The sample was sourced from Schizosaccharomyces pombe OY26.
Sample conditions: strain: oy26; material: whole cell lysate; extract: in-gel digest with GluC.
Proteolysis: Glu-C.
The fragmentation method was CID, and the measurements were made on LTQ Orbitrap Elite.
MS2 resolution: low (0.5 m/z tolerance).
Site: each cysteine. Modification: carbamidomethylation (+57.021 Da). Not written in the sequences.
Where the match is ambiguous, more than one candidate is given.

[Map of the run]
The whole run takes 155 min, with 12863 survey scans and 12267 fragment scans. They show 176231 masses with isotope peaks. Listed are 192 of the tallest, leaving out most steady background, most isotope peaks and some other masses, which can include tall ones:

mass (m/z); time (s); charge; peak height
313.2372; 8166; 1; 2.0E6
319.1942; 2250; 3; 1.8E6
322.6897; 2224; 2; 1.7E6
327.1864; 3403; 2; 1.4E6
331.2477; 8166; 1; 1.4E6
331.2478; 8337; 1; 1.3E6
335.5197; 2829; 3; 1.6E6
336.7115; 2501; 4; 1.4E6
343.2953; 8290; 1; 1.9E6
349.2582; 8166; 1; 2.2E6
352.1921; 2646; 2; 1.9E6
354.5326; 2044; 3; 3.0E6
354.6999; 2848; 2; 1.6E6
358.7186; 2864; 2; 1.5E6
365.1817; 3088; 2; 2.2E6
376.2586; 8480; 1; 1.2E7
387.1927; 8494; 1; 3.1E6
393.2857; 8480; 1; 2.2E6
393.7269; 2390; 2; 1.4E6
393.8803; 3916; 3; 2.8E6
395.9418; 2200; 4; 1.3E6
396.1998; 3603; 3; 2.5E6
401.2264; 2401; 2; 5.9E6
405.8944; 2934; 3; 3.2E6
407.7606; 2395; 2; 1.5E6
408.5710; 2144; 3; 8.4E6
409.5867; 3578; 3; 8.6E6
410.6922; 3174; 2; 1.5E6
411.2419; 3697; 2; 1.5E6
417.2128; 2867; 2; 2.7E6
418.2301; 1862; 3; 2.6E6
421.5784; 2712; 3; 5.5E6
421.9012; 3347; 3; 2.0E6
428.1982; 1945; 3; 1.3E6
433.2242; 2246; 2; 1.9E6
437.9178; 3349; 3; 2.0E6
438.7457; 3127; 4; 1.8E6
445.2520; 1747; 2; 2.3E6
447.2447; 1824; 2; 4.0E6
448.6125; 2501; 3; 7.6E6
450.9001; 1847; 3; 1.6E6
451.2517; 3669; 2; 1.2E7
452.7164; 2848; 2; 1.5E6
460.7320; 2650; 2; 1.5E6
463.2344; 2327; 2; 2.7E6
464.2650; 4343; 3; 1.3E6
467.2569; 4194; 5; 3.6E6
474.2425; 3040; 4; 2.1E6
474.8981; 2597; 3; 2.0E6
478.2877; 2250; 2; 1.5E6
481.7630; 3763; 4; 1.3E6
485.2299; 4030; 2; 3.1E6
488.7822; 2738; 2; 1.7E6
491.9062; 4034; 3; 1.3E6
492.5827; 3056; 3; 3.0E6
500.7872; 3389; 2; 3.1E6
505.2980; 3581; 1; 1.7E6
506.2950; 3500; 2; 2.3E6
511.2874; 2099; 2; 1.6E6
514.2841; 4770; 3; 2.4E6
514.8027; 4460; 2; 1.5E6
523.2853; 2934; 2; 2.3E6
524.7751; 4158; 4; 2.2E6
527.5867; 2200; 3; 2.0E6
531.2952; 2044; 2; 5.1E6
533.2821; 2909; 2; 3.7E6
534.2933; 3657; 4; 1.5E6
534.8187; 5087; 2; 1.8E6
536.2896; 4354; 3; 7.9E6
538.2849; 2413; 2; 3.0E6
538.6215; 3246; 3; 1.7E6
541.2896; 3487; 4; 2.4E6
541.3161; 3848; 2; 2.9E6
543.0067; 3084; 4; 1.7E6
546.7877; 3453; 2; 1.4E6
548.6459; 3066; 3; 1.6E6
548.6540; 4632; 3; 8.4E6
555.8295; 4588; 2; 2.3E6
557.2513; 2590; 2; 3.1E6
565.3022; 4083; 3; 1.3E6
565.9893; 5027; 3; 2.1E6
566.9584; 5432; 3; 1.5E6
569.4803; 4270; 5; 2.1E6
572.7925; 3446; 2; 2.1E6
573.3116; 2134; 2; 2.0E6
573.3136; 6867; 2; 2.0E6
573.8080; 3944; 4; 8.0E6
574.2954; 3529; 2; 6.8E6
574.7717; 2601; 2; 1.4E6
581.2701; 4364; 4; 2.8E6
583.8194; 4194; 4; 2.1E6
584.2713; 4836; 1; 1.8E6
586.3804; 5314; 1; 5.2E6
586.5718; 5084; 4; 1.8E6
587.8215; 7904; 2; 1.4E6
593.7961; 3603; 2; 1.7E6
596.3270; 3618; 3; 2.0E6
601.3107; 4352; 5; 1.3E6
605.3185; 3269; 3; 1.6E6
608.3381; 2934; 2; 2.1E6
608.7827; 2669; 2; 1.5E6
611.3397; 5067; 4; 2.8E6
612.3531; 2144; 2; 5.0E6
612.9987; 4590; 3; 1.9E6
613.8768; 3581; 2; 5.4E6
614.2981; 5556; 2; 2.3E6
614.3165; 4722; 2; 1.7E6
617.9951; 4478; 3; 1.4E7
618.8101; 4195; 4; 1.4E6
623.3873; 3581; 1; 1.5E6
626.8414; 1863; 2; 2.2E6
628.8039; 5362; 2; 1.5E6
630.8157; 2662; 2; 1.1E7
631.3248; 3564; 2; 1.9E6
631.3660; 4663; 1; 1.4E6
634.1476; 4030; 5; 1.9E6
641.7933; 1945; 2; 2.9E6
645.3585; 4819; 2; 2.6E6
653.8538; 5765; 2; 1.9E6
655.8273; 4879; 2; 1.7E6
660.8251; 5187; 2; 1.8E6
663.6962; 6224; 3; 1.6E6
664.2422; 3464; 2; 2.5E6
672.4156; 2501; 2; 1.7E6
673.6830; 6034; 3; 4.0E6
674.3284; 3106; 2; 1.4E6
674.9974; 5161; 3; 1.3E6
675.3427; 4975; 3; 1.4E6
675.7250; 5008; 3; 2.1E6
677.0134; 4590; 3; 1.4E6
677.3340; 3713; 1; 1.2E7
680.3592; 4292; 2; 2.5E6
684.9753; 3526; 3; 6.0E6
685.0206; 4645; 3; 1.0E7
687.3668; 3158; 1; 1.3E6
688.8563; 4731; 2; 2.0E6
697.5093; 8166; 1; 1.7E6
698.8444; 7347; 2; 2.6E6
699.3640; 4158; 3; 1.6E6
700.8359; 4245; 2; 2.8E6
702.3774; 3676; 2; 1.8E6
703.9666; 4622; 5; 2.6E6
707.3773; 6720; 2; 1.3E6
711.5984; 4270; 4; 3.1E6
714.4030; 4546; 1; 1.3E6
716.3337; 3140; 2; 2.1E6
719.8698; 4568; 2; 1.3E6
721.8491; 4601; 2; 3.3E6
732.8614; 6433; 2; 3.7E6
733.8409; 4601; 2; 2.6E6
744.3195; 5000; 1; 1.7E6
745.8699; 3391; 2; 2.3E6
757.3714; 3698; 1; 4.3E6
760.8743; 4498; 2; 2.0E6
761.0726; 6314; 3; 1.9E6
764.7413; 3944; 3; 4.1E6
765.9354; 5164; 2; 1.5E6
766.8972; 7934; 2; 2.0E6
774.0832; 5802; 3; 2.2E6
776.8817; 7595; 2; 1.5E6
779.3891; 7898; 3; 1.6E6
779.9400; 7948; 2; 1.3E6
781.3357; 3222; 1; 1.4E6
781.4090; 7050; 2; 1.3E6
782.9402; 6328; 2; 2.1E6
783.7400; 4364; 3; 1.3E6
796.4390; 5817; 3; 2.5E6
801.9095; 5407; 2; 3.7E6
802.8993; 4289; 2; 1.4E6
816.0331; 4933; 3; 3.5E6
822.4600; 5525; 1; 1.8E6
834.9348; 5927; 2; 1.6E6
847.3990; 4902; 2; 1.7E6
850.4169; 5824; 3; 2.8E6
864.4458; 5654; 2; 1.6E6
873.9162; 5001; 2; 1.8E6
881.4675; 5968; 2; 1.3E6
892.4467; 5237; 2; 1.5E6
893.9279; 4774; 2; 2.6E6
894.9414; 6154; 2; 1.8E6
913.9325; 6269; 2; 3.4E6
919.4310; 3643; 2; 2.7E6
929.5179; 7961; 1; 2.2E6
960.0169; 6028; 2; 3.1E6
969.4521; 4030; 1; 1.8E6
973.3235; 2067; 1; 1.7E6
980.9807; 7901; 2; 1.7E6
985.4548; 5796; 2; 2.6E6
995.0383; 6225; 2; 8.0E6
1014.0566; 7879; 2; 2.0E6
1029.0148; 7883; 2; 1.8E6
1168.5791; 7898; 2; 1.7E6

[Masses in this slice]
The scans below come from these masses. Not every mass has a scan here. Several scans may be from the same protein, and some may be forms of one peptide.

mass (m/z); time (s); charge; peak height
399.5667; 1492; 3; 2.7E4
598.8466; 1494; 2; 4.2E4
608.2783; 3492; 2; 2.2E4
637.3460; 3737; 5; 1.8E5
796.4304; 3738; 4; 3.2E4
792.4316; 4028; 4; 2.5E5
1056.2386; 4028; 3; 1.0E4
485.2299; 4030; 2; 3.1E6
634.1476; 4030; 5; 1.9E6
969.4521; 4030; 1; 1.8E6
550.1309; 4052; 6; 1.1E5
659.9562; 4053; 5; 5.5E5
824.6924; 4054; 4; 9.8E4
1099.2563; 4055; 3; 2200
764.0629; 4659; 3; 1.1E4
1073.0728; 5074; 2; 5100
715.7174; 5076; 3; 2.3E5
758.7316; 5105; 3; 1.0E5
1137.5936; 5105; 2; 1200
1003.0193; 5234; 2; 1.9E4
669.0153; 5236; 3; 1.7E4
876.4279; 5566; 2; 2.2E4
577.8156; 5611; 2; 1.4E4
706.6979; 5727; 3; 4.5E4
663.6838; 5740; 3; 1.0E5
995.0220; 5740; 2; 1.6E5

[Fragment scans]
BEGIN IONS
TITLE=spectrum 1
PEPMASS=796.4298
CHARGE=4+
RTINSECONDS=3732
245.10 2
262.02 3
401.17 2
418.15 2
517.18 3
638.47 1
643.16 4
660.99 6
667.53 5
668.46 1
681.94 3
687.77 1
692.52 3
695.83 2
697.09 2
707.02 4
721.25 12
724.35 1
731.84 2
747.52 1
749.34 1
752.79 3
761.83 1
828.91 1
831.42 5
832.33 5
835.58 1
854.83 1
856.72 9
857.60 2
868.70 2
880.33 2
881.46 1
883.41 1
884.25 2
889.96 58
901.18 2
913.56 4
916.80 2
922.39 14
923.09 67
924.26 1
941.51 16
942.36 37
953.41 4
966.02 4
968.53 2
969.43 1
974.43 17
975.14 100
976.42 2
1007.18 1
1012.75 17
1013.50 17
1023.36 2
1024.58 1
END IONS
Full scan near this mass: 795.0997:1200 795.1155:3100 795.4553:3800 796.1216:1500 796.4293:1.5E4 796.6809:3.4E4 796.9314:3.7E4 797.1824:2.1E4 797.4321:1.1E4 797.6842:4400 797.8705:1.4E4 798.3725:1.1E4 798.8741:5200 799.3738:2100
Peak annotations: y2 at 262.02 | y5 at 517.18 | y9 at 1023.36 | y18++ at 953.41 | y20+++ at 721.25 | b14++ at 695.83 | b25+++ at 856.72 | b26+++ at 889.96 | b28+++ at 941.51 | b30+++ at 1012.75 | b7-NH3 at 692.52
Likeliest peptide: TASAHLKGGAKRVIISAPSKDAPM[Oxidation]YVVGVNE (near certain, 98%)

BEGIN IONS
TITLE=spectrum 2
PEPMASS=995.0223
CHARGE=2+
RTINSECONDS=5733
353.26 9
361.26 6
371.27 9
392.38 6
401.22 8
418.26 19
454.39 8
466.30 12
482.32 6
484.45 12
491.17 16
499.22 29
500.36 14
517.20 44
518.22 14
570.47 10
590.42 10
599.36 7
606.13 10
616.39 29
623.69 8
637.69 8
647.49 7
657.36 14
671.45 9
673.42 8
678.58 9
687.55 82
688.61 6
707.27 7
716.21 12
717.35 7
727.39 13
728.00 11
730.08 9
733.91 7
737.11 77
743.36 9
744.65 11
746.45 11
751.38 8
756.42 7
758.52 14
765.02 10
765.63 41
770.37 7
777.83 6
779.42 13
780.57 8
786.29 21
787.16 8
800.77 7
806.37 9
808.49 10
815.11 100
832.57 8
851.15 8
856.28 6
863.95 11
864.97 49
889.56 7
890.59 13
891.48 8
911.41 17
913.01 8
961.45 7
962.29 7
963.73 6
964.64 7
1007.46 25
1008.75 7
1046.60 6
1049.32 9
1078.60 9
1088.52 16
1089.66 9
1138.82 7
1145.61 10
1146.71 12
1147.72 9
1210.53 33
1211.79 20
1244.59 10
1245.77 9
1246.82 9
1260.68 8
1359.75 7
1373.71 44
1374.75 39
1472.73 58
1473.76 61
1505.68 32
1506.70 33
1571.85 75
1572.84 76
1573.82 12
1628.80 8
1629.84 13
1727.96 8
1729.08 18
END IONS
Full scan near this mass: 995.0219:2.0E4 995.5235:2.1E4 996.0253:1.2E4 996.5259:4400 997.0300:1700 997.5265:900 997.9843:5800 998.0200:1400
Peak annotations: y3 at 361.26 | y4 at 418.26 | y5 at 517.20 | y6 at 616.39 | y9 at 1007.46 | y10 at 1078.60 | y14 at 1505.68 | y16++ at 832.57 | b9 at 911.41 | b12 at 1210.53 | b13 at 1373.71 | b13++ at 687.55 | b14 at 1472.73 | b14++ at 737.11 | b15 at 1571.85 | b16 at 1628.80 | b16++ at 815.11 | b17 at 1727.96 | b17++ at 864.97 | y4-NH3 at 401.22 | y5-H2O at 499.22 | y6-NH3 at 599.36 | b5-H2O at 466.30 | b10-H2O at 964.64 | b8-NH3 or y7 at 779.42 | y5 iso1 at 518.22 | b13 iso1 at 1374.75 | b14 iso1 at 1473.76 | y14 iso1 at 1506.70 | b15 iso1 at 1572.84
Likeliest peptide: VIISAPSKDAPMYVVGVNE (near certain, 99%)

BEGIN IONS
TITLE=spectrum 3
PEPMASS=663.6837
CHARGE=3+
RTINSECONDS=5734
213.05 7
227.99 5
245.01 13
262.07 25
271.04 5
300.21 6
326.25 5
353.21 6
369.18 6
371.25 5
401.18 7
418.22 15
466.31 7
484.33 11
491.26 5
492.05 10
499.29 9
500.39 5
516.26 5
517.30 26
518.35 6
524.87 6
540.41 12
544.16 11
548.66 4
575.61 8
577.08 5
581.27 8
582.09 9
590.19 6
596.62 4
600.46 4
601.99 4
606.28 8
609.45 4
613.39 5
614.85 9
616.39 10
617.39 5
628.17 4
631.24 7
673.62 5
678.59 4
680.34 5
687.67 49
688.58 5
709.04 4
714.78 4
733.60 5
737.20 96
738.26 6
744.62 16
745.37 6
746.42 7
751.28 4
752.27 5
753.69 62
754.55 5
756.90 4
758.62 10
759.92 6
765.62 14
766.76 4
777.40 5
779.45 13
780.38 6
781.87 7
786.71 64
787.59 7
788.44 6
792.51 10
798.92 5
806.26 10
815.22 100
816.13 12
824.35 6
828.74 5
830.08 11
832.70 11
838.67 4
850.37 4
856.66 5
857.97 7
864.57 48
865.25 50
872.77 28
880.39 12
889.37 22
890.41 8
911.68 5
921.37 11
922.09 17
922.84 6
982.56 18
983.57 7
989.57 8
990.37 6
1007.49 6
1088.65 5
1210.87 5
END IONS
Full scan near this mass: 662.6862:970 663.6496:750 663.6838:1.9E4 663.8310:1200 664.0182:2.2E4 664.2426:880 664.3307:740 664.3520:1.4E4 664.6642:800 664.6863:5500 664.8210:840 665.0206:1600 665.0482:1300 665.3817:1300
The same neutral mass as scan 2, at another charge and at about the same time. Shared peaks include scan 2's b14++, b16++, b17++, y4, y5, y6, y9 and y16++.
Peak annotations: y2 at 262.07 | y4 at 418.22 | y5 at 517.30 | y6 at 616.39 | y7 at 779.45 | y9 at 1007.49 | y14++ at 753.69 | y16++ at 832.70 | y17++ at 889.37 | b3 at 326.25 | b5 at 484.33 | b6 at 581.27 | b9 at 911.68 | b10 at 982.56 | b10++ at 492.05 | b11++ at 540.41 | b13++ at 687.67 | b14++ at 737.20 | b15++ at 786.71 | b16++ at 815.22 | b17++ at 864.57 | b18++ at 921.37 | y2-NH3 at 245.01 | y4-NH3 at 401.18 | y5-H2O at 499.29 | y14-H2O++ at 744.62 | b5-H2O at 466.31 | y5 iso1 at 518.35 | y6 iso1 at 617.39 | y7 iso1 at 780.38 | b10 iso1 at 983.57
Likeliest peptide: VIISAPSKDAPMYVVGVNE (near certain, 99%)

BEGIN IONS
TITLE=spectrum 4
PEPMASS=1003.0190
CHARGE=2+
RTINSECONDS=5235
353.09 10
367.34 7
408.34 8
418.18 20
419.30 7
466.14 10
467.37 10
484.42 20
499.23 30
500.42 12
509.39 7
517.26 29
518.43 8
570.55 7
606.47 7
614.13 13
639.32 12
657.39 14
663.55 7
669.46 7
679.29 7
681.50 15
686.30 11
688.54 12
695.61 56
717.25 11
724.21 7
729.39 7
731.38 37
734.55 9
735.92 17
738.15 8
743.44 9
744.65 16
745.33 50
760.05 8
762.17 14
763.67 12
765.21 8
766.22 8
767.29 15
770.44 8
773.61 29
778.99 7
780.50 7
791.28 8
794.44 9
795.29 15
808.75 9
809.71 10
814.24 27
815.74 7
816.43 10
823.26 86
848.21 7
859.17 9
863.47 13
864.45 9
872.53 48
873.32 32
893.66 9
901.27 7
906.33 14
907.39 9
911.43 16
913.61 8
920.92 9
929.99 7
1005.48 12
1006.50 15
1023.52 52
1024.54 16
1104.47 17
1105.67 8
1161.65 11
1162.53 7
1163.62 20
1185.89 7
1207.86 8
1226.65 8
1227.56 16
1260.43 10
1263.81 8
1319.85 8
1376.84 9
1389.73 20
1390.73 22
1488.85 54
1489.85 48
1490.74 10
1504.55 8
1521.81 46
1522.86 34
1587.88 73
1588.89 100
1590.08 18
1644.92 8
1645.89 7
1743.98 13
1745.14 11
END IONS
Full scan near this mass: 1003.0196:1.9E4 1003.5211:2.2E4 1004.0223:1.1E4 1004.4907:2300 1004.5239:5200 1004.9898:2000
Compared with scan 2, this peptide measures about 15.99 Da heavier. The peaks in common include scan 2's b9, y4 and y5. Shifted by that mass, divided by the ion's charge: that scan's b12 to 1226.65, b13 to 1389.73, b13++ to 695.61, b14 to 1488.85, b15 to 1587.88.
Peak annotations: y4 at 418.18 | y5 at 517.26 | y9 at 1023.52 | y12++ at 669.46 | y14 at 1521.81 | b5 at 484.42 | b9 at 911.43 | b12 at 1226.65 | b13 at 1389.73 | b13++ at 695.61 | b14 at 1488.85 | b15 at 1587.88 | b15++ at 794.44 | b16 at 1644.92 | b16++ at 823.26 | b17 at 1743.98 | b17++ at 872.53 | y5-H2O at 499.23 | y9-H2O at 1005.48 | y9-NH3 at 1006.50 | y4 iso1 at 419.30 | y5-H2O iso1 at 500.42 | y5 iso1 at 518.43 | y9 iso1 at 1024.54 | b13 iso1 at 1390.73 | b14 iso1 at 1489.85 | y14 iso1 at 1522.86 | b16 iso1 at 1645.89 | b17 iso1 at 1745.14
Likeliest peptide: VIISAPSKDAPM[Oxidation]YVVGVNE (near certain, 98%)

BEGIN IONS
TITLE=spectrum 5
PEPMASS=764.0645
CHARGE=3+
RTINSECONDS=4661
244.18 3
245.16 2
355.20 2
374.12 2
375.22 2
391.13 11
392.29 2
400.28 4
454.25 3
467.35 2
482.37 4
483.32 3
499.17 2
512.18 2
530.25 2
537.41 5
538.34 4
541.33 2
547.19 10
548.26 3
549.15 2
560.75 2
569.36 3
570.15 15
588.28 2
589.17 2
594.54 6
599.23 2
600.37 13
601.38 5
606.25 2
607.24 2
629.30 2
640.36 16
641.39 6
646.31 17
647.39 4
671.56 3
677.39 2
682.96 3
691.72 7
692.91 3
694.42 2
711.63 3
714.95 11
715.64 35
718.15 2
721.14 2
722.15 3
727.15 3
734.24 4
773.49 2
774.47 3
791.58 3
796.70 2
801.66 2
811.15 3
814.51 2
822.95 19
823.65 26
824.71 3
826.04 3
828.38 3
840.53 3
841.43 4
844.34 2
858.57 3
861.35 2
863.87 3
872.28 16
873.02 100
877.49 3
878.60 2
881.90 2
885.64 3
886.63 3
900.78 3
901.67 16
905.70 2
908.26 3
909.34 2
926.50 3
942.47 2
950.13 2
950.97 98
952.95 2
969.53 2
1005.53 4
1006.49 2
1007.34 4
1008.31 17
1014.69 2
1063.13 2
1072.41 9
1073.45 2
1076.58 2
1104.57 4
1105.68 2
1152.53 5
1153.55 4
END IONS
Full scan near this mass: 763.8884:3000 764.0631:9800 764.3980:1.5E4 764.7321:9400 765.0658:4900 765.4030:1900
Peak annotations: y3 at 391.13 | y5 at 547.19 | y6 at 646.31 | y10 at 1152.53 | y15++ at 826.04 | b4 at 482.37 | b5 at 569.36 | b6 at 640.36 | b11++ at 570.15 | b14++ at 773.49 | b15++ at 822.95 | b16++ at 872.28 | b18++ at 950.97 | b20++ at 1072.41 | y3-NH3 at 374.12 | y6-NH3 at 629.30 | y3 iso1 at 392.29 | y5 iso1 at 548.26 | b6 iso1 at 641.39 | y6 iso1 at 647.39 | y10 iso1 at 1153.55
Likeliest peptide: RVIISAPSKDAPM[Oxidation]YVVGVNEE (near certain, 98%)

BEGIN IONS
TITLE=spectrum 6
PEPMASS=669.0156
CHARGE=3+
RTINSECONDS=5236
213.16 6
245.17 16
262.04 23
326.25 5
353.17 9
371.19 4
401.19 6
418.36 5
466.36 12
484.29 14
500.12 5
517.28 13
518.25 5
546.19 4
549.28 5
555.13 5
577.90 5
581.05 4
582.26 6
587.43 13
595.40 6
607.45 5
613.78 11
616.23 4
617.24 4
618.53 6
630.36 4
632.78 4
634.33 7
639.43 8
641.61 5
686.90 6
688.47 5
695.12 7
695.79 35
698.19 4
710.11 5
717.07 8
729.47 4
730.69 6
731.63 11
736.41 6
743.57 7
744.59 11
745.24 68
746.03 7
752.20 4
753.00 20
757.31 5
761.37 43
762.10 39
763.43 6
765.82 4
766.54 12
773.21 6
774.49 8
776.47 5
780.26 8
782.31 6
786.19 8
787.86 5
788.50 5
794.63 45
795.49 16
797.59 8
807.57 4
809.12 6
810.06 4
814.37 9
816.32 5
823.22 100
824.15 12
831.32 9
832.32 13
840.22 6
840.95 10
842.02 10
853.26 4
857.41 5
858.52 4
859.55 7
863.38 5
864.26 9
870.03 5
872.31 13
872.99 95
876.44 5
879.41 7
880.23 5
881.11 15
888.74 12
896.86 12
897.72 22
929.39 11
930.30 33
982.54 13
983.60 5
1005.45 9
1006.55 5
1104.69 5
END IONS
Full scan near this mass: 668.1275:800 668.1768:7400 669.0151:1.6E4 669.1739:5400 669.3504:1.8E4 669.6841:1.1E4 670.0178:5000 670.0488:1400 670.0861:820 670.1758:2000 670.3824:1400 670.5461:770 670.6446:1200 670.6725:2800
Same neutral mass as scan 4, at another charge and at about the same time. Recurring here: that scan's b5, b13++, b15++, b16++, b17++ and y5.
Peak annotations: y2 at 262.04 | y5 at 517.28 | y6 at 616.23 | y14++ at 761.37 | y17++ at 896.86 | b2 at 213.16 | b3 at 326.25 | b5 at 484.29 | b10 at 982.54 | b12++ at 613.78 | b13++ at 695.79 | b14++ at 745.24 | b15++ at 794.63 | b16++ at 823.22 | b17++ at 872.31 | b18++ at 929.39 | b5-H2O at 466.36 | y5 iso1 at 518.25 | b10 iso1 at 983.60
Likeliest peptide: VIISAPSKDAPM[Oxidation]YVVGVNE (near certain, 98%)

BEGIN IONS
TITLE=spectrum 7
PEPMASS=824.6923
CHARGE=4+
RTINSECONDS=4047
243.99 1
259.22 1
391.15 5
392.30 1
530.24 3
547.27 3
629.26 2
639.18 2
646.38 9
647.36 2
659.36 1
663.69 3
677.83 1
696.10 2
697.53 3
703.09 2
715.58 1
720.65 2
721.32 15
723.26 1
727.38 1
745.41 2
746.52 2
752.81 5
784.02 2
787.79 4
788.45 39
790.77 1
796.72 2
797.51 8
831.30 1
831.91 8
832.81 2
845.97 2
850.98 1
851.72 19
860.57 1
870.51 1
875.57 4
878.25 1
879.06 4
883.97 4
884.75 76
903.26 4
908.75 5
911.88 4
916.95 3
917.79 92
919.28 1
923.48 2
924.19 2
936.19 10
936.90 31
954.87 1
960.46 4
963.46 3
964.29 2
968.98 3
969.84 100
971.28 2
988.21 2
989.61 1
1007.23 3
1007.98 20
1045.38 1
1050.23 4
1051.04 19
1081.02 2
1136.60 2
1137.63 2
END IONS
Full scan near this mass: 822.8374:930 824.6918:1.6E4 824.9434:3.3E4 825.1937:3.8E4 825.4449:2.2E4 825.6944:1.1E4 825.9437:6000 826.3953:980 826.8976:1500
Against scan 5, this peptide measures about 1005.57 Da heavier. Recurring here: that scan's y3, y5 and y6.
Peak annotations: y3 at 391.15 | y5 at 547.27 | y6 at 646.38 | y7 at 745.41 | b17++ at 831.91 | b28+++ at 936.19 | y5-NH3 at 530.24 | y6-NH3 at 629.26 | y20-NH3++ or y20-H2O++ at 1051.04 | y3 iso1 at 392.30 | y6 iso1 at 647.36
Likeliest peptide: TASAHLKGGAKRVIISAPSKDAPMYVVGVNEE (very likely, 90%)

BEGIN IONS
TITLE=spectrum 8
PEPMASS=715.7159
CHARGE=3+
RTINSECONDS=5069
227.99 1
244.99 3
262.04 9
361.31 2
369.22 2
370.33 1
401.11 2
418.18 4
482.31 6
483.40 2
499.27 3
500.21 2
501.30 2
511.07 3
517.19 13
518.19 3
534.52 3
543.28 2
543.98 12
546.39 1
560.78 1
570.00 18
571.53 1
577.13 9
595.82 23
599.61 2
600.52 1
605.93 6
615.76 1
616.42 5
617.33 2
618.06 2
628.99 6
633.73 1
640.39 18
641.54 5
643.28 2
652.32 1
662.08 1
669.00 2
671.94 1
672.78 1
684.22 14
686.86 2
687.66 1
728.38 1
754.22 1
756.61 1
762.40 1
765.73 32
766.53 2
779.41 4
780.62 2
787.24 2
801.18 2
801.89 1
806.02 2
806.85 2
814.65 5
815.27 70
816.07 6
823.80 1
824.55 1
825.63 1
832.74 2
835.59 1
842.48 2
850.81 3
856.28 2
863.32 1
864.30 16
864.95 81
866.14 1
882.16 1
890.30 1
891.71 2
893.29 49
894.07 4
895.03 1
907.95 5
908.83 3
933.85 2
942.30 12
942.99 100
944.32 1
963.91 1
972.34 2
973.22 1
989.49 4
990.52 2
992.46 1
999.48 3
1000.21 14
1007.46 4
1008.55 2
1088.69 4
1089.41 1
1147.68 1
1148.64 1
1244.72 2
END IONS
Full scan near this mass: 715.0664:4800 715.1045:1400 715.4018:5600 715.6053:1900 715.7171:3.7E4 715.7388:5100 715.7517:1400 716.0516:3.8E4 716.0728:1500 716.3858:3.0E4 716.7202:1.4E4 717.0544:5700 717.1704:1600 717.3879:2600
Against scan 2, this peptide measures about 156.10 Da heavier. Recurring here: that scan's y4, y5, y6 and y9. Shifted by that mass, divided by the ion's charge: that scan's b13++ to 765.73 (b14++ here), b14++ to 815.27 (b15++ here), b16++ to 893.29 (b17++ here), b17++ to 942.99 (b18++ here).
Peak annotations: y2 at 262.04 | y4 at 418.18 | y5 at 517.19 | y6 at 616.42 | y7 at 779.41 | y9 at 1007.46 | b3 at 369.22 | b4 at 482.31 | b6 at 640.39 | b10++ at 534.52 | b11++ at 570.00 | b13++ at 684.22 | b14++ at 765.73 | b15++ at 815.27 | b15+++ at 543.98 | b16++ at 864.95 | b17++ at 893.29 | b17+++ at 595.82 | b18++ at 942.99 | b19++ at 999.48 | y2-NH3 at 244.99 | y4-NH3 at 401.11 | y5-H2O at 499.27 | y9-H2O at 989.49 | b15-H2O++ at 806.02 | b4 iso1 at 483.40 | y5 iso1 at 518.19 | y6 iso1 at 617.33 | b6 iso1 at 641.54 | y9-H2O iso1 at 990.52 | y9 iso1 at 1008.55
Likeliest peptide: RVIISAPSKDAPMYVVGVNE (near certain, 99%)

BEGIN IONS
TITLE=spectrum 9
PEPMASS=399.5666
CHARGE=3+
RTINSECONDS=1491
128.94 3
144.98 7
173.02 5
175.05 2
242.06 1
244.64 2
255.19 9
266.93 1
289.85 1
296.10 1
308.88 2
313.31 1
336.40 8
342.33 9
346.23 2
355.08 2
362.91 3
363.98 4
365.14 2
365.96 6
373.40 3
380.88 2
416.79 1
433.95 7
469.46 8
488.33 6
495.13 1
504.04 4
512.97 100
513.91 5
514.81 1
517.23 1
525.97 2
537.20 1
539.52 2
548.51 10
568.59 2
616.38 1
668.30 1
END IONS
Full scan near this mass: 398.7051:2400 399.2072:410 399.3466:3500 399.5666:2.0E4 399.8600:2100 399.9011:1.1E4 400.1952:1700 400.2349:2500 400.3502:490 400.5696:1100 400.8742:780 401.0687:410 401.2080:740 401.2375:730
Peak annotations: y5 at 488.33 | y8++ at 433.95 | y9++ at 469.46 | y10++ at 512.97 | y10+++ at 342.33 | y11++ at 548.51 | b2 at 173.02 | y10-H2O+++ at 336.40 | b7-H2O++ at 346.23 | a2 at 144.98
Likeliest peptide: TASAHLKGGAKR (near certain, 99%)

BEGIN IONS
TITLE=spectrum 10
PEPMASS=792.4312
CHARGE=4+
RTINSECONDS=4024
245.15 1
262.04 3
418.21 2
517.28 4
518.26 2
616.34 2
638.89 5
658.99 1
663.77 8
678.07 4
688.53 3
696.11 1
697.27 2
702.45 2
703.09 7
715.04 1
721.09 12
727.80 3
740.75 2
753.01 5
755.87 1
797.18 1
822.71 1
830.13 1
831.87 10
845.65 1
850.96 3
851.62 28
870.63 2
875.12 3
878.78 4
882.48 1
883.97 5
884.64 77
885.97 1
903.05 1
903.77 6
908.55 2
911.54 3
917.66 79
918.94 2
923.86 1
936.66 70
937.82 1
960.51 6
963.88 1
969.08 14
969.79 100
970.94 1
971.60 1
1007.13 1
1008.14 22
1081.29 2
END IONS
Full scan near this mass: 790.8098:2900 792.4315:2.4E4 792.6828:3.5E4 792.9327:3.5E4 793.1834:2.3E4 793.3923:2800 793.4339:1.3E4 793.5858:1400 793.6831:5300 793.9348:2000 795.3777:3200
Compared with scan 1, the neutral mass is about 15.99 Da lighter. Recurring here: that scan's y2 and y5. Moved by the same mass, divided by the ion's charge: scan 1's b25+++ to 851.62, b26+++ to 884.64.
Peak annotations: y2 at 262.04 | y5 at 517.28 | b17++ at 831.87 | b21+++ at 697.27 | b22+++ at 721.09 | b25+++ at 851.62 | b26+++ at 884.64 | b27+++ at 917.66 | y18-H2O++ or b28+++ at 936.66 | y5 iso1 at 518.26
Likeliest peptide: TASAHLKGGAKRVIISAPSKDAPMYVVGVNE (very likely, 90%)

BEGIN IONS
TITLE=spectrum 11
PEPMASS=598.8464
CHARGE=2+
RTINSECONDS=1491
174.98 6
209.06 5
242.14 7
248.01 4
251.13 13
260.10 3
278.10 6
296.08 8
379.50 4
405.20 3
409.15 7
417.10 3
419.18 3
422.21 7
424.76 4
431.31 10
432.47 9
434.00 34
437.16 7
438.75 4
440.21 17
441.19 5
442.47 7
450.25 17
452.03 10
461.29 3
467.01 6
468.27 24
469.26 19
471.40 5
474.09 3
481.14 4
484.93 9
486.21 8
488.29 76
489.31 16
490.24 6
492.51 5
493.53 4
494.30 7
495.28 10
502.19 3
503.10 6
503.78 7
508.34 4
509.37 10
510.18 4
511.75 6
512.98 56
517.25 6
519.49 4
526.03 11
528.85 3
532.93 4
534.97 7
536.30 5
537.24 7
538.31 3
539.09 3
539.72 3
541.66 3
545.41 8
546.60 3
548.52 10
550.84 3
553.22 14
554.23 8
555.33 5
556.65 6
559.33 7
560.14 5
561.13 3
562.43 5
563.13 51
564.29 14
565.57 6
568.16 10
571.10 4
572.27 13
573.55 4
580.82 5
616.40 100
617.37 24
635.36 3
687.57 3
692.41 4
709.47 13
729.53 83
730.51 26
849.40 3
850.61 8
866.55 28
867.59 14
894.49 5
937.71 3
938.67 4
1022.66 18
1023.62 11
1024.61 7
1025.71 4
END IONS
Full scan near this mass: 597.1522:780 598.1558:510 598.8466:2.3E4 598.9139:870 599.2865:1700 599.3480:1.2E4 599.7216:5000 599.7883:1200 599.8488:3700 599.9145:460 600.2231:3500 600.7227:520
The same neutral mass as scan 9, in a different charge state and at about the same time. Recurring here: scan 9's y5, y8++, y10++ and y11++.
Peak annotations: y4 at 431.31 | y5 at 488.29 | y6 at 616.40 | y7 at 729.53 | y8 at 866.55 | y8++ at 434.00 | y9 at 937.71 | y10++ at 512.98 | y11++ at 548.52 | b3 at 260.10 | b5 at 468.27 | b7 at 709.47 | b10 at 894.49 | b11 at 1022.66 | b3-H2O at 242.14 | b5-H2O at 450.25 | b7-NH3 at 692.41 | a5 at 440.21 | y5 iso1 at 489.31 | y6 iso1 at 617.37 | y7 iso1 at 730.51 | y8 iso1 at 867.59 | b11 iso1 at 1023.62
Likeliest peptide: TASAHLKGGAKR (near certain, 99%)

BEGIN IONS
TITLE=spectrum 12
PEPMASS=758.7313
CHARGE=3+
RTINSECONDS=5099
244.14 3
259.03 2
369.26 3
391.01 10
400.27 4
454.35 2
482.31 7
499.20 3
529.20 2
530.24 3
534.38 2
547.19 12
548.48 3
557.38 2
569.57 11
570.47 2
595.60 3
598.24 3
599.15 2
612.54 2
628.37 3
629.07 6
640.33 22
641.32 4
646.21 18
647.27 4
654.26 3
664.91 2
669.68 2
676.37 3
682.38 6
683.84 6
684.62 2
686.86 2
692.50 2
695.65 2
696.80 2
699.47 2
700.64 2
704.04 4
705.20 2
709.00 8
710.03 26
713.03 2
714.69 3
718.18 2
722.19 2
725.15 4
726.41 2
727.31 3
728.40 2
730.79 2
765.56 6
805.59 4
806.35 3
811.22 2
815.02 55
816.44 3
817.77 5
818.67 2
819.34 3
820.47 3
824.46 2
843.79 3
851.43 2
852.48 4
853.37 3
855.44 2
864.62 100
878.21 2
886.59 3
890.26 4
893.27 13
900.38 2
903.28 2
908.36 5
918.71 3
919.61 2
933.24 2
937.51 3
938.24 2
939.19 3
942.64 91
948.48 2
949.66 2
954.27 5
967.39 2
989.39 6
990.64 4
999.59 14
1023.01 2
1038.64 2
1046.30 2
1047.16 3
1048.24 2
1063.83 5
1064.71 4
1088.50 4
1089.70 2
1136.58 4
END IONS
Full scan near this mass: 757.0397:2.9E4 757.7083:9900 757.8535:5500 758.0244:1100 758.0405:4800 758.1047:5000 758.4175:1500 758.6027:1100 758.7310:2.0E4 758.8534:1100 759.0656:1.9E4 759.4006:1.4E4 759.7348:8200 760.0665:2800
Against scan 5, the neutral mass is about 16.00 Da lighter. Recurring here: that scan's b4, b6, y3, y5 and y6. Shifted by that mass, divided by the ion's charge: scan 5's b15++ to 815.02, b16++ to 864.62, b18++ to 942.64.
Peak annotations: y3 at 391.01 | y5 at 547.19 | y6 at 646.21 | y8 at 908.36 | b4 at 482.31 | b6 at 640.33 | b8 at 824.46 | b13++ at 683.84 | b15++ at 815.02 | b16++ at 864.62 | b17++ at 893.27 | b18++ at 942.64 | b19++ at 999.59 | b20+++ at 710.03 | y7-H2O at 727.31 | b6 iso1 at 641.32 | y6 iso1 at 647.27
Likeliest peptide: RVIISAPSKDAPMYVVGVNEE (near certain, 99%)

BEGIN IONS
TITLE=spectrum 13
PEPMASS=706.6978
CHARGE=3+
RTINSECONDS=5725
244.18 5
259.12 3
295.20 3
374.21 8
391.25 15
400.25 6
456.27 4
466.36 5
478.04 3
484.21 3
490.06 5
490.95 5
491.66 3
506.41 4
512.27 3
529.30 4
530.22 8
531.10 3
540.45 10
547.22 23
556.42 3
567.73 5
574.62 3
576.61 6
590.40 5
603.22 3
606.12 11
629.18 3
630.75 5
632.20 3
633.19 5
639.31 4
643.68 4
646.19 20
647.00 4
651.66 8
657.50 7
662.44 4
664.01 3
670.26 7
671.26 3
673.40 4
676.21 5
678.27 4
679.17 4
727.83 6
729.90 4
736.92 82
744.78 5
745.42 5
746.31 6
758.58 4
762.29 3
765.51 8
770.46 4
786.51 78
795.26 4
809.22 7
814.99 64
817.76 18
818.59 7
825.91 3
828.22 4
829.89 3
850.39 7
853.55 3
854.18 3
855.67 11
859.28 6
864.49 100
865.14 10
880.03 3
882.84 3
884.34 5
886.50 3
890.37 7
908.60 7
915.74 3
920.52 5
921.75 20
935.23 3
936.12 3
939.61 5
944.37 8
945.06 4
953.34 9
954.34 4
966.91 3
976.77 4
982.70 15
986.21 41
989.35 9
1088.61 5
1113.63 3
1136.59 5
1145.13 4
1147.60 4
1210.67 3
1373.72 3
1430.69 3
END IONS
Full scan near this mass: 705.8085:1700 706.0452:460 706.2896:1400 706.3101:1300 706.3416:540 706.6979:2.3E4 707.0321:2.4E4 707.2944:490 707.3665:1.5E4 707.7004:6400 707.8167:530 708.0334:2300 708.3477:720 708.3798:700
Compared with scan 2, the neutral mass is about 129.04 Da heavier. The peaks in common include that scan's b12, b13, b14++, b16++ and b17++. Shifted by that mass: that scan's y4 to 547.22 (y5 here), y5 to 646.19 (y6 here), y6 to 745.42 (y7 here), y9 to 1136.59 (y10 here).
Peak annotations: y3 at 391.25 | y5 at 547.22 | y6 at 646.19 | y7 at 745.42 | y8 at 908.60 | y10 at 1136.59 | y15++ at 817.76 | y16++ at 853.55 | y18++ at 953.34 | b10 at 982.70 | b11++ at 540.45 | b12 at 1210.67 | b12++ at 606.12 | b13 at 1373.72 | b14++ at 736.92 | b15++ at 786.51 | b16++ at 814.99 | b17++ at 864.49 | b18++ at 921.75 | b19++ at 986.21 | y3-NH3 at 374.21 | y5-H2O at 529.30 | y5-NH3 at 530.22 | b5-H2O at 466.36 | b17-H2O++ at 855.67 | y5-NH3 iso1 at 531.10 | y6 iso1 at 647.00
Likeliest peptide: VIISAPSKDAPMYVVGVNEE (near certain, 99%)

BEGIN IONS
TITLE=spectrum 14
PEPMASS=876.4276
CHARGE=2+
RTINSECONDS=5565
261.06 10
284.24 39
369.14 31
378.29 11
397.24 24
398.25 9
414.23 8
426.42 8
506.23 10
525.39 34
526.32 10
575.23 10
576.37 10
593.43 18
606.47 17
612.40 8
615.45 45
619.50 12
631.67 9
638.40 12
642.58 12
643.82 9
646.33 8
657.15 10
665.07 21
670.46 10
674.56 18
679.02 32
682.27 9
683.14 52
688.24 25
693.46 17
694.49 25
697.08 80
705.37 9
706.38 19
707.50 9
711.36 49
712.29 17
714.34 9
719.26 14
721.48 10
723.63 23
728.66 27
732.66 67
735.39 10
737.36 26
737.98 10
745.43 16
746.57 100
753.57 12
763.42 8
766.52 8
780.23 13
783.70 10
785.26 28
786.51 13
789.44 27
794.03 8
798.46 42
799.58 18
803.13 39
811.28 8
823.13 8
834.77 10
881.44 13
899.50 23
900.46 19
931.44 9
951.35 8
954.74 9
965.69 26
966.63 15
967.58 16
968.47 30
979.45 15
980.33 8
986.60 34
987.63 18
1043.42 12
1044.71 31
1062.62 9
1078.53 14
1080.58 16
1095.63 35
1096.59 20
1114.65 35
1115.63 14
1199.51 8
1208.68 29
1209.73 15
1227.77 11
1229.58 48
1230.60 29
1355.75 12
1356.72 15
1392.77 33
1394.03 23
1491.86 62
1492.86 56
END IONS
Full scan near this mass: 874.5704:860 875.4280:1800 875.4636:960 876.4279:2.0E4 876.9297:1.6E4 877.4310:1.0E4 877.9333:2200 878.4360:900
Peak annotations: y5 at 638.40 | y7 at 766.52 | y11 at 1227.77 | y12 at 1355.75 | b3 at 284.24 | b4 at 397.24 | b5 at 525.39 | b6 at 711.36 | b7 at 798.46 | b8 at 899.50 | b9 at 986.60 | b11 at 1114.65 | b12 at 1229.58 | b12++ at 615.45 | b13 at 1392.77 | b13++ at 697.08 | b14 at 1491.86 | b14++ at 746.57 | b15++ at 803.13 | b6-H2O at 693.46 | b6-NH3 at 694.49 | b8-H2O at 881.44 | b5 iso1 at 526.32 | b6 iso1 at 712.29 | b7 iso1 at 799.58 | b9 iso1 at 987.63 | b11 iso1 at 1115.63 | b12 iso1 at 1230.60 | b14 iso1 at 1492.86
Likeliest peptide: PADIKWSTSGADYVIE (near certain, 99%)

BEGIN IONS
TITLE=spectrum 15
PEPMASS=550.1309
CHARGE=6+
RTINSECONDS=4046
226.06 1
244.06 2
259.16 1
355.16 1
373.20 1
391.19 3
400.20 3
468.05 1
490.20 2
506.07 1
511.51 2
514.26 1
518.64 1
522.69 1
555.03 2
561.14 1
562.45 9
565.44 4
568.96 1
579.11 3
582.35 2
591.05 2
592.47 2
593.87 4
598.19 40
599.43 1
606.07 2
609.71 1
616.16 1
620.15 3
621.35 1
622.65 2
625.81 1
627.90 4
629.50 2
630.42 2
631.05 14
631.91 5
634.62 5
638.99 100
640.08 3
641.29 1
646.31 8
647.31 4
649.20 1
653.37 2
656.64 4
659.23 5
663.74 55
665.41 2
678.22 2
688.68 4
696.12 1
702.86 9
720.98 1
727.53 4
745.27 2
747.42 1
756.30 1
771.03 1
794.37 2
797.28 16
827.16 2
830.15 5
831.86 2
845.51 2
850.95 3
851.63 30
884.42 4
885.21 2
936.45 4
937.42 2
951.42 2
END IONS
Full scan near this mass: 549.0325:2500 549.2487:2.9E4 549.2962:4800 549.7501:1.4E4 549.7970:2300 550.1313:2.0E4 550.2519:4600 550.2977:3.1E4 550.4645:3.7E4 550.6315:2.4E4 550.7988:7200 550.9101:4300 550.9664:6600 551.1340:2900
Relative to scan 10, this peptide measures about 129.05 Da heavier. The peaks in common include scan 10's b25+++. Moved by the same mass: that scan's y2 to 391.19 (y3 here), y5 to 646.31 (y6 here).
Peak annotations: y3 at 391.19 | y4 at 490.20 | y6 at 646.31 | b25+++ at 851.63 | y6 iso1 at 647.31
Likeliest peptide: TASAHLKGGAKRVIISAPSKDAPMYVVGVNEE (very likely, 90%)

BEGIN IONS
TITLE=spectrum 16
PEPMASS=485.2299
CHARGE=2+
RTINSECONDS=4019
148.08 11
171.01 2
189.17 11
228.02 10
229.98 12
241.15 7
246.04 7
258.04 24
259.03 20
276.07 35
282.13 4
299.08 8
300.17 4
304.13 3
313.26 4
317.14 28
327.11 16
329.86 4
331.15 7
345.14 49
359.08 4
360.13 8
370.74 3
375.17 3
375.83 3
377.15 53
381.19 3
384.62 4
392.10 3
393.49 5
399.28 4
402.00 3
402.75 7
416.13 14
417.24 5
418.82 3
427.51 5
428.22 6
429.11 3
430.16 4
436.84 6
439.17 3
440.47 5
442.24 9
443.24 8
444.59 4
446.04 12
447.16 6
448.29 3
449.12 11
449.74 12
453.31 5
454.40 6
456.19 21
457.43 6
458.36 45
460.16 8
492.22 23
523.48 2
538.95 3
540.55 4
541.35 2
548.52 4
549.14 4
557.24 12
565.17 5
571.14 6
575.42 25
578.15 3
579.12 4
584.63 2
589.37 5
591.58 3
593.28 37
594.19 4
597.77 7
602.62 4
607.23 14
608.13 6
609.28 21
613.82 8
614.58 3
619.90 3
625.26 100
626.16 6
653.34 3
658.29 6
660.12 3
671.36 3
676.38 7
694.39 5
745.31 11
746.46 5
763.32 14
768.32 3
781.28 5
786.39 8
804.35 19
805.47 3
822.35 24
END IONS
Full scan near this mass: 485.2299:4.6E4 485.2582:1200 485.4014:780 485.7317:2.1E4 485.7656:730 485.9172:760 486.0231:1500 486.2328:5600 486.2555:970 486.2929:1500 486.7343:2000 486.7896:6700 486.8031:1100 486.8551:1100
Peak annotations: y1 at 148.08 | y2 at 276.07 | y3 at 377.15 | y5 at 625.26 | y7 at 781.28 | b2 at 189.17 | b3 at 246.04 | b4 at 345.14 | b5 at 492.22 | b6 at 593.28 | b7 at 694.39 | b8 at 822.35 | y2-H2O at 258.04 | y3-NH3 at 360.13 | y4-H2O at 460.16 | y5-H2O at 607.23 | y7-H2O at 763.32 | b2-H2O at 171.01 | b3-H2O at 228.02 | b4-H2O at 327.11 | b7-H2O at 676.38 | b8-H2O at 804.35 | a4 at 317.14 | b6 iso1 at 594.19 | y5-H2O iso1 at 608.13 | y5 iso1 at 626.16 | b8-H2O iso1 at 805.47
Likeliest peptide: STGVFTTQE (near certain, 99%)

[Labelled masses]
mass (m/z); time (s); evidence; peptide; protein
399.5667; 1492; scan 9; TASAHLKGGAKR; tdh1 (or a close relative)
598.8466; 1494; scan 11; TASAHLKGGAKR; tdh1 (or a close relative)
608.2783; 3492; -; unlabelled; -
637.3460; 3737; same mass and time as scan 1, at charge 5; TASAHLKGGAKRVIISAPSKDAPM[Oxidation]YVVGVNE; tdh1
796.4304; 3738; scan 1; TASAHLKGGAKRVIISAPSKDAPM[Oxidation]YVVGVNE; tdh1
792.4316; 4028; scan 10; TASAHLKGGAKRVIISAPSKDAPMYVVGVNE; tdh1
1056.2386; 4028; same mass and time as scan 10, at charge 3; TASAHLKGGAKRVIISAPSKDAPMYVVGVNE; tdh1
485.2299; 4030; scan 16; STGVFTTQE; tdh1
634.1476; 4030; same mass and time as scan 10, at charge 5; TASAHLKGGAKRVIISAPSKDAPMYVVGVNE; tdh1
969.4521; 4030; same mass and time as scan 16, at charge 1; STGVFTTQE; tdh1
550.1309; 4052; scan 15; TASAHLKGGAKRVIISAPSKDAPMYVVGVNEE; tdh1
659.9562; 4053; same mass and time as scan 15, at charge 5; TASAHLKGGAKRVIISAPSKDAPMYVVGVNEE; tdh1
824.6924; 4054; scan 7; TASAHLKGGAKRVIISAPSKDAPMYVVGVNEE; tdh1
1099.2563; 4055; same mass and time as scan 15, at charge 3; TASAHLKGGAKRVIISAPSKDAPMYVVGVNEE; tdh1
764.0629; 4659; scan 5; RVIISAPSKDAPM[Oxidation]YVVGVNEE; tdh1
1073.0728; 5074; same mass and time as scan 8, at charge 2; RVIISAPSKDAPMYVVGVNE; tdh1
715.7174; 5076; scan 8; RVIISAPSKDAPMYVVGVNE; tdh1
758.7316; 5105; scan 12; RVIISAPSKDAPMYVVGVNEE; tdh1
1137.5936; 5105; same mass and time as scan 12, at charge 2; RVIISAPSKDAPMYVVGVNEE; tdh1
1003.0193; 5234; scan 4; VIISAPSKDAPM[Oxidation]YVVGVNE; tdh1
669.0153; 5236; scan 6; VIISAPSKDAPM[Oxidation]YVVGVNE; tdh1
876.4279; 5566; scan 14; PADIKWSTSGADYVIE; tdh1
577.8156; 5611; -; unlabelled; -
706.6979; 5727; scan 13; VIISAPSKDAPMYVVGVNEE; tdh1
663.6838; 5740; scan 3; VIISAPSKDAPMYVVGVNE; tdh1
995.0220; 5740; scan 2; VIISAPSKDAPMYVVGVNE; tdh1

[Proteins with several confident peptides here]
- Scans 1, 2, 3, 4, 5, 6, 7, 8, 9, 10, 11, 12, 13, 14, 15 and 16: 9 peptides of Glyceraldehyde-3-phosphate dehydrogenase 1 (tdh1, P78958). These scans cover residues 82-138 of its 336 residues. 1 of the peptides could also come from a close relative.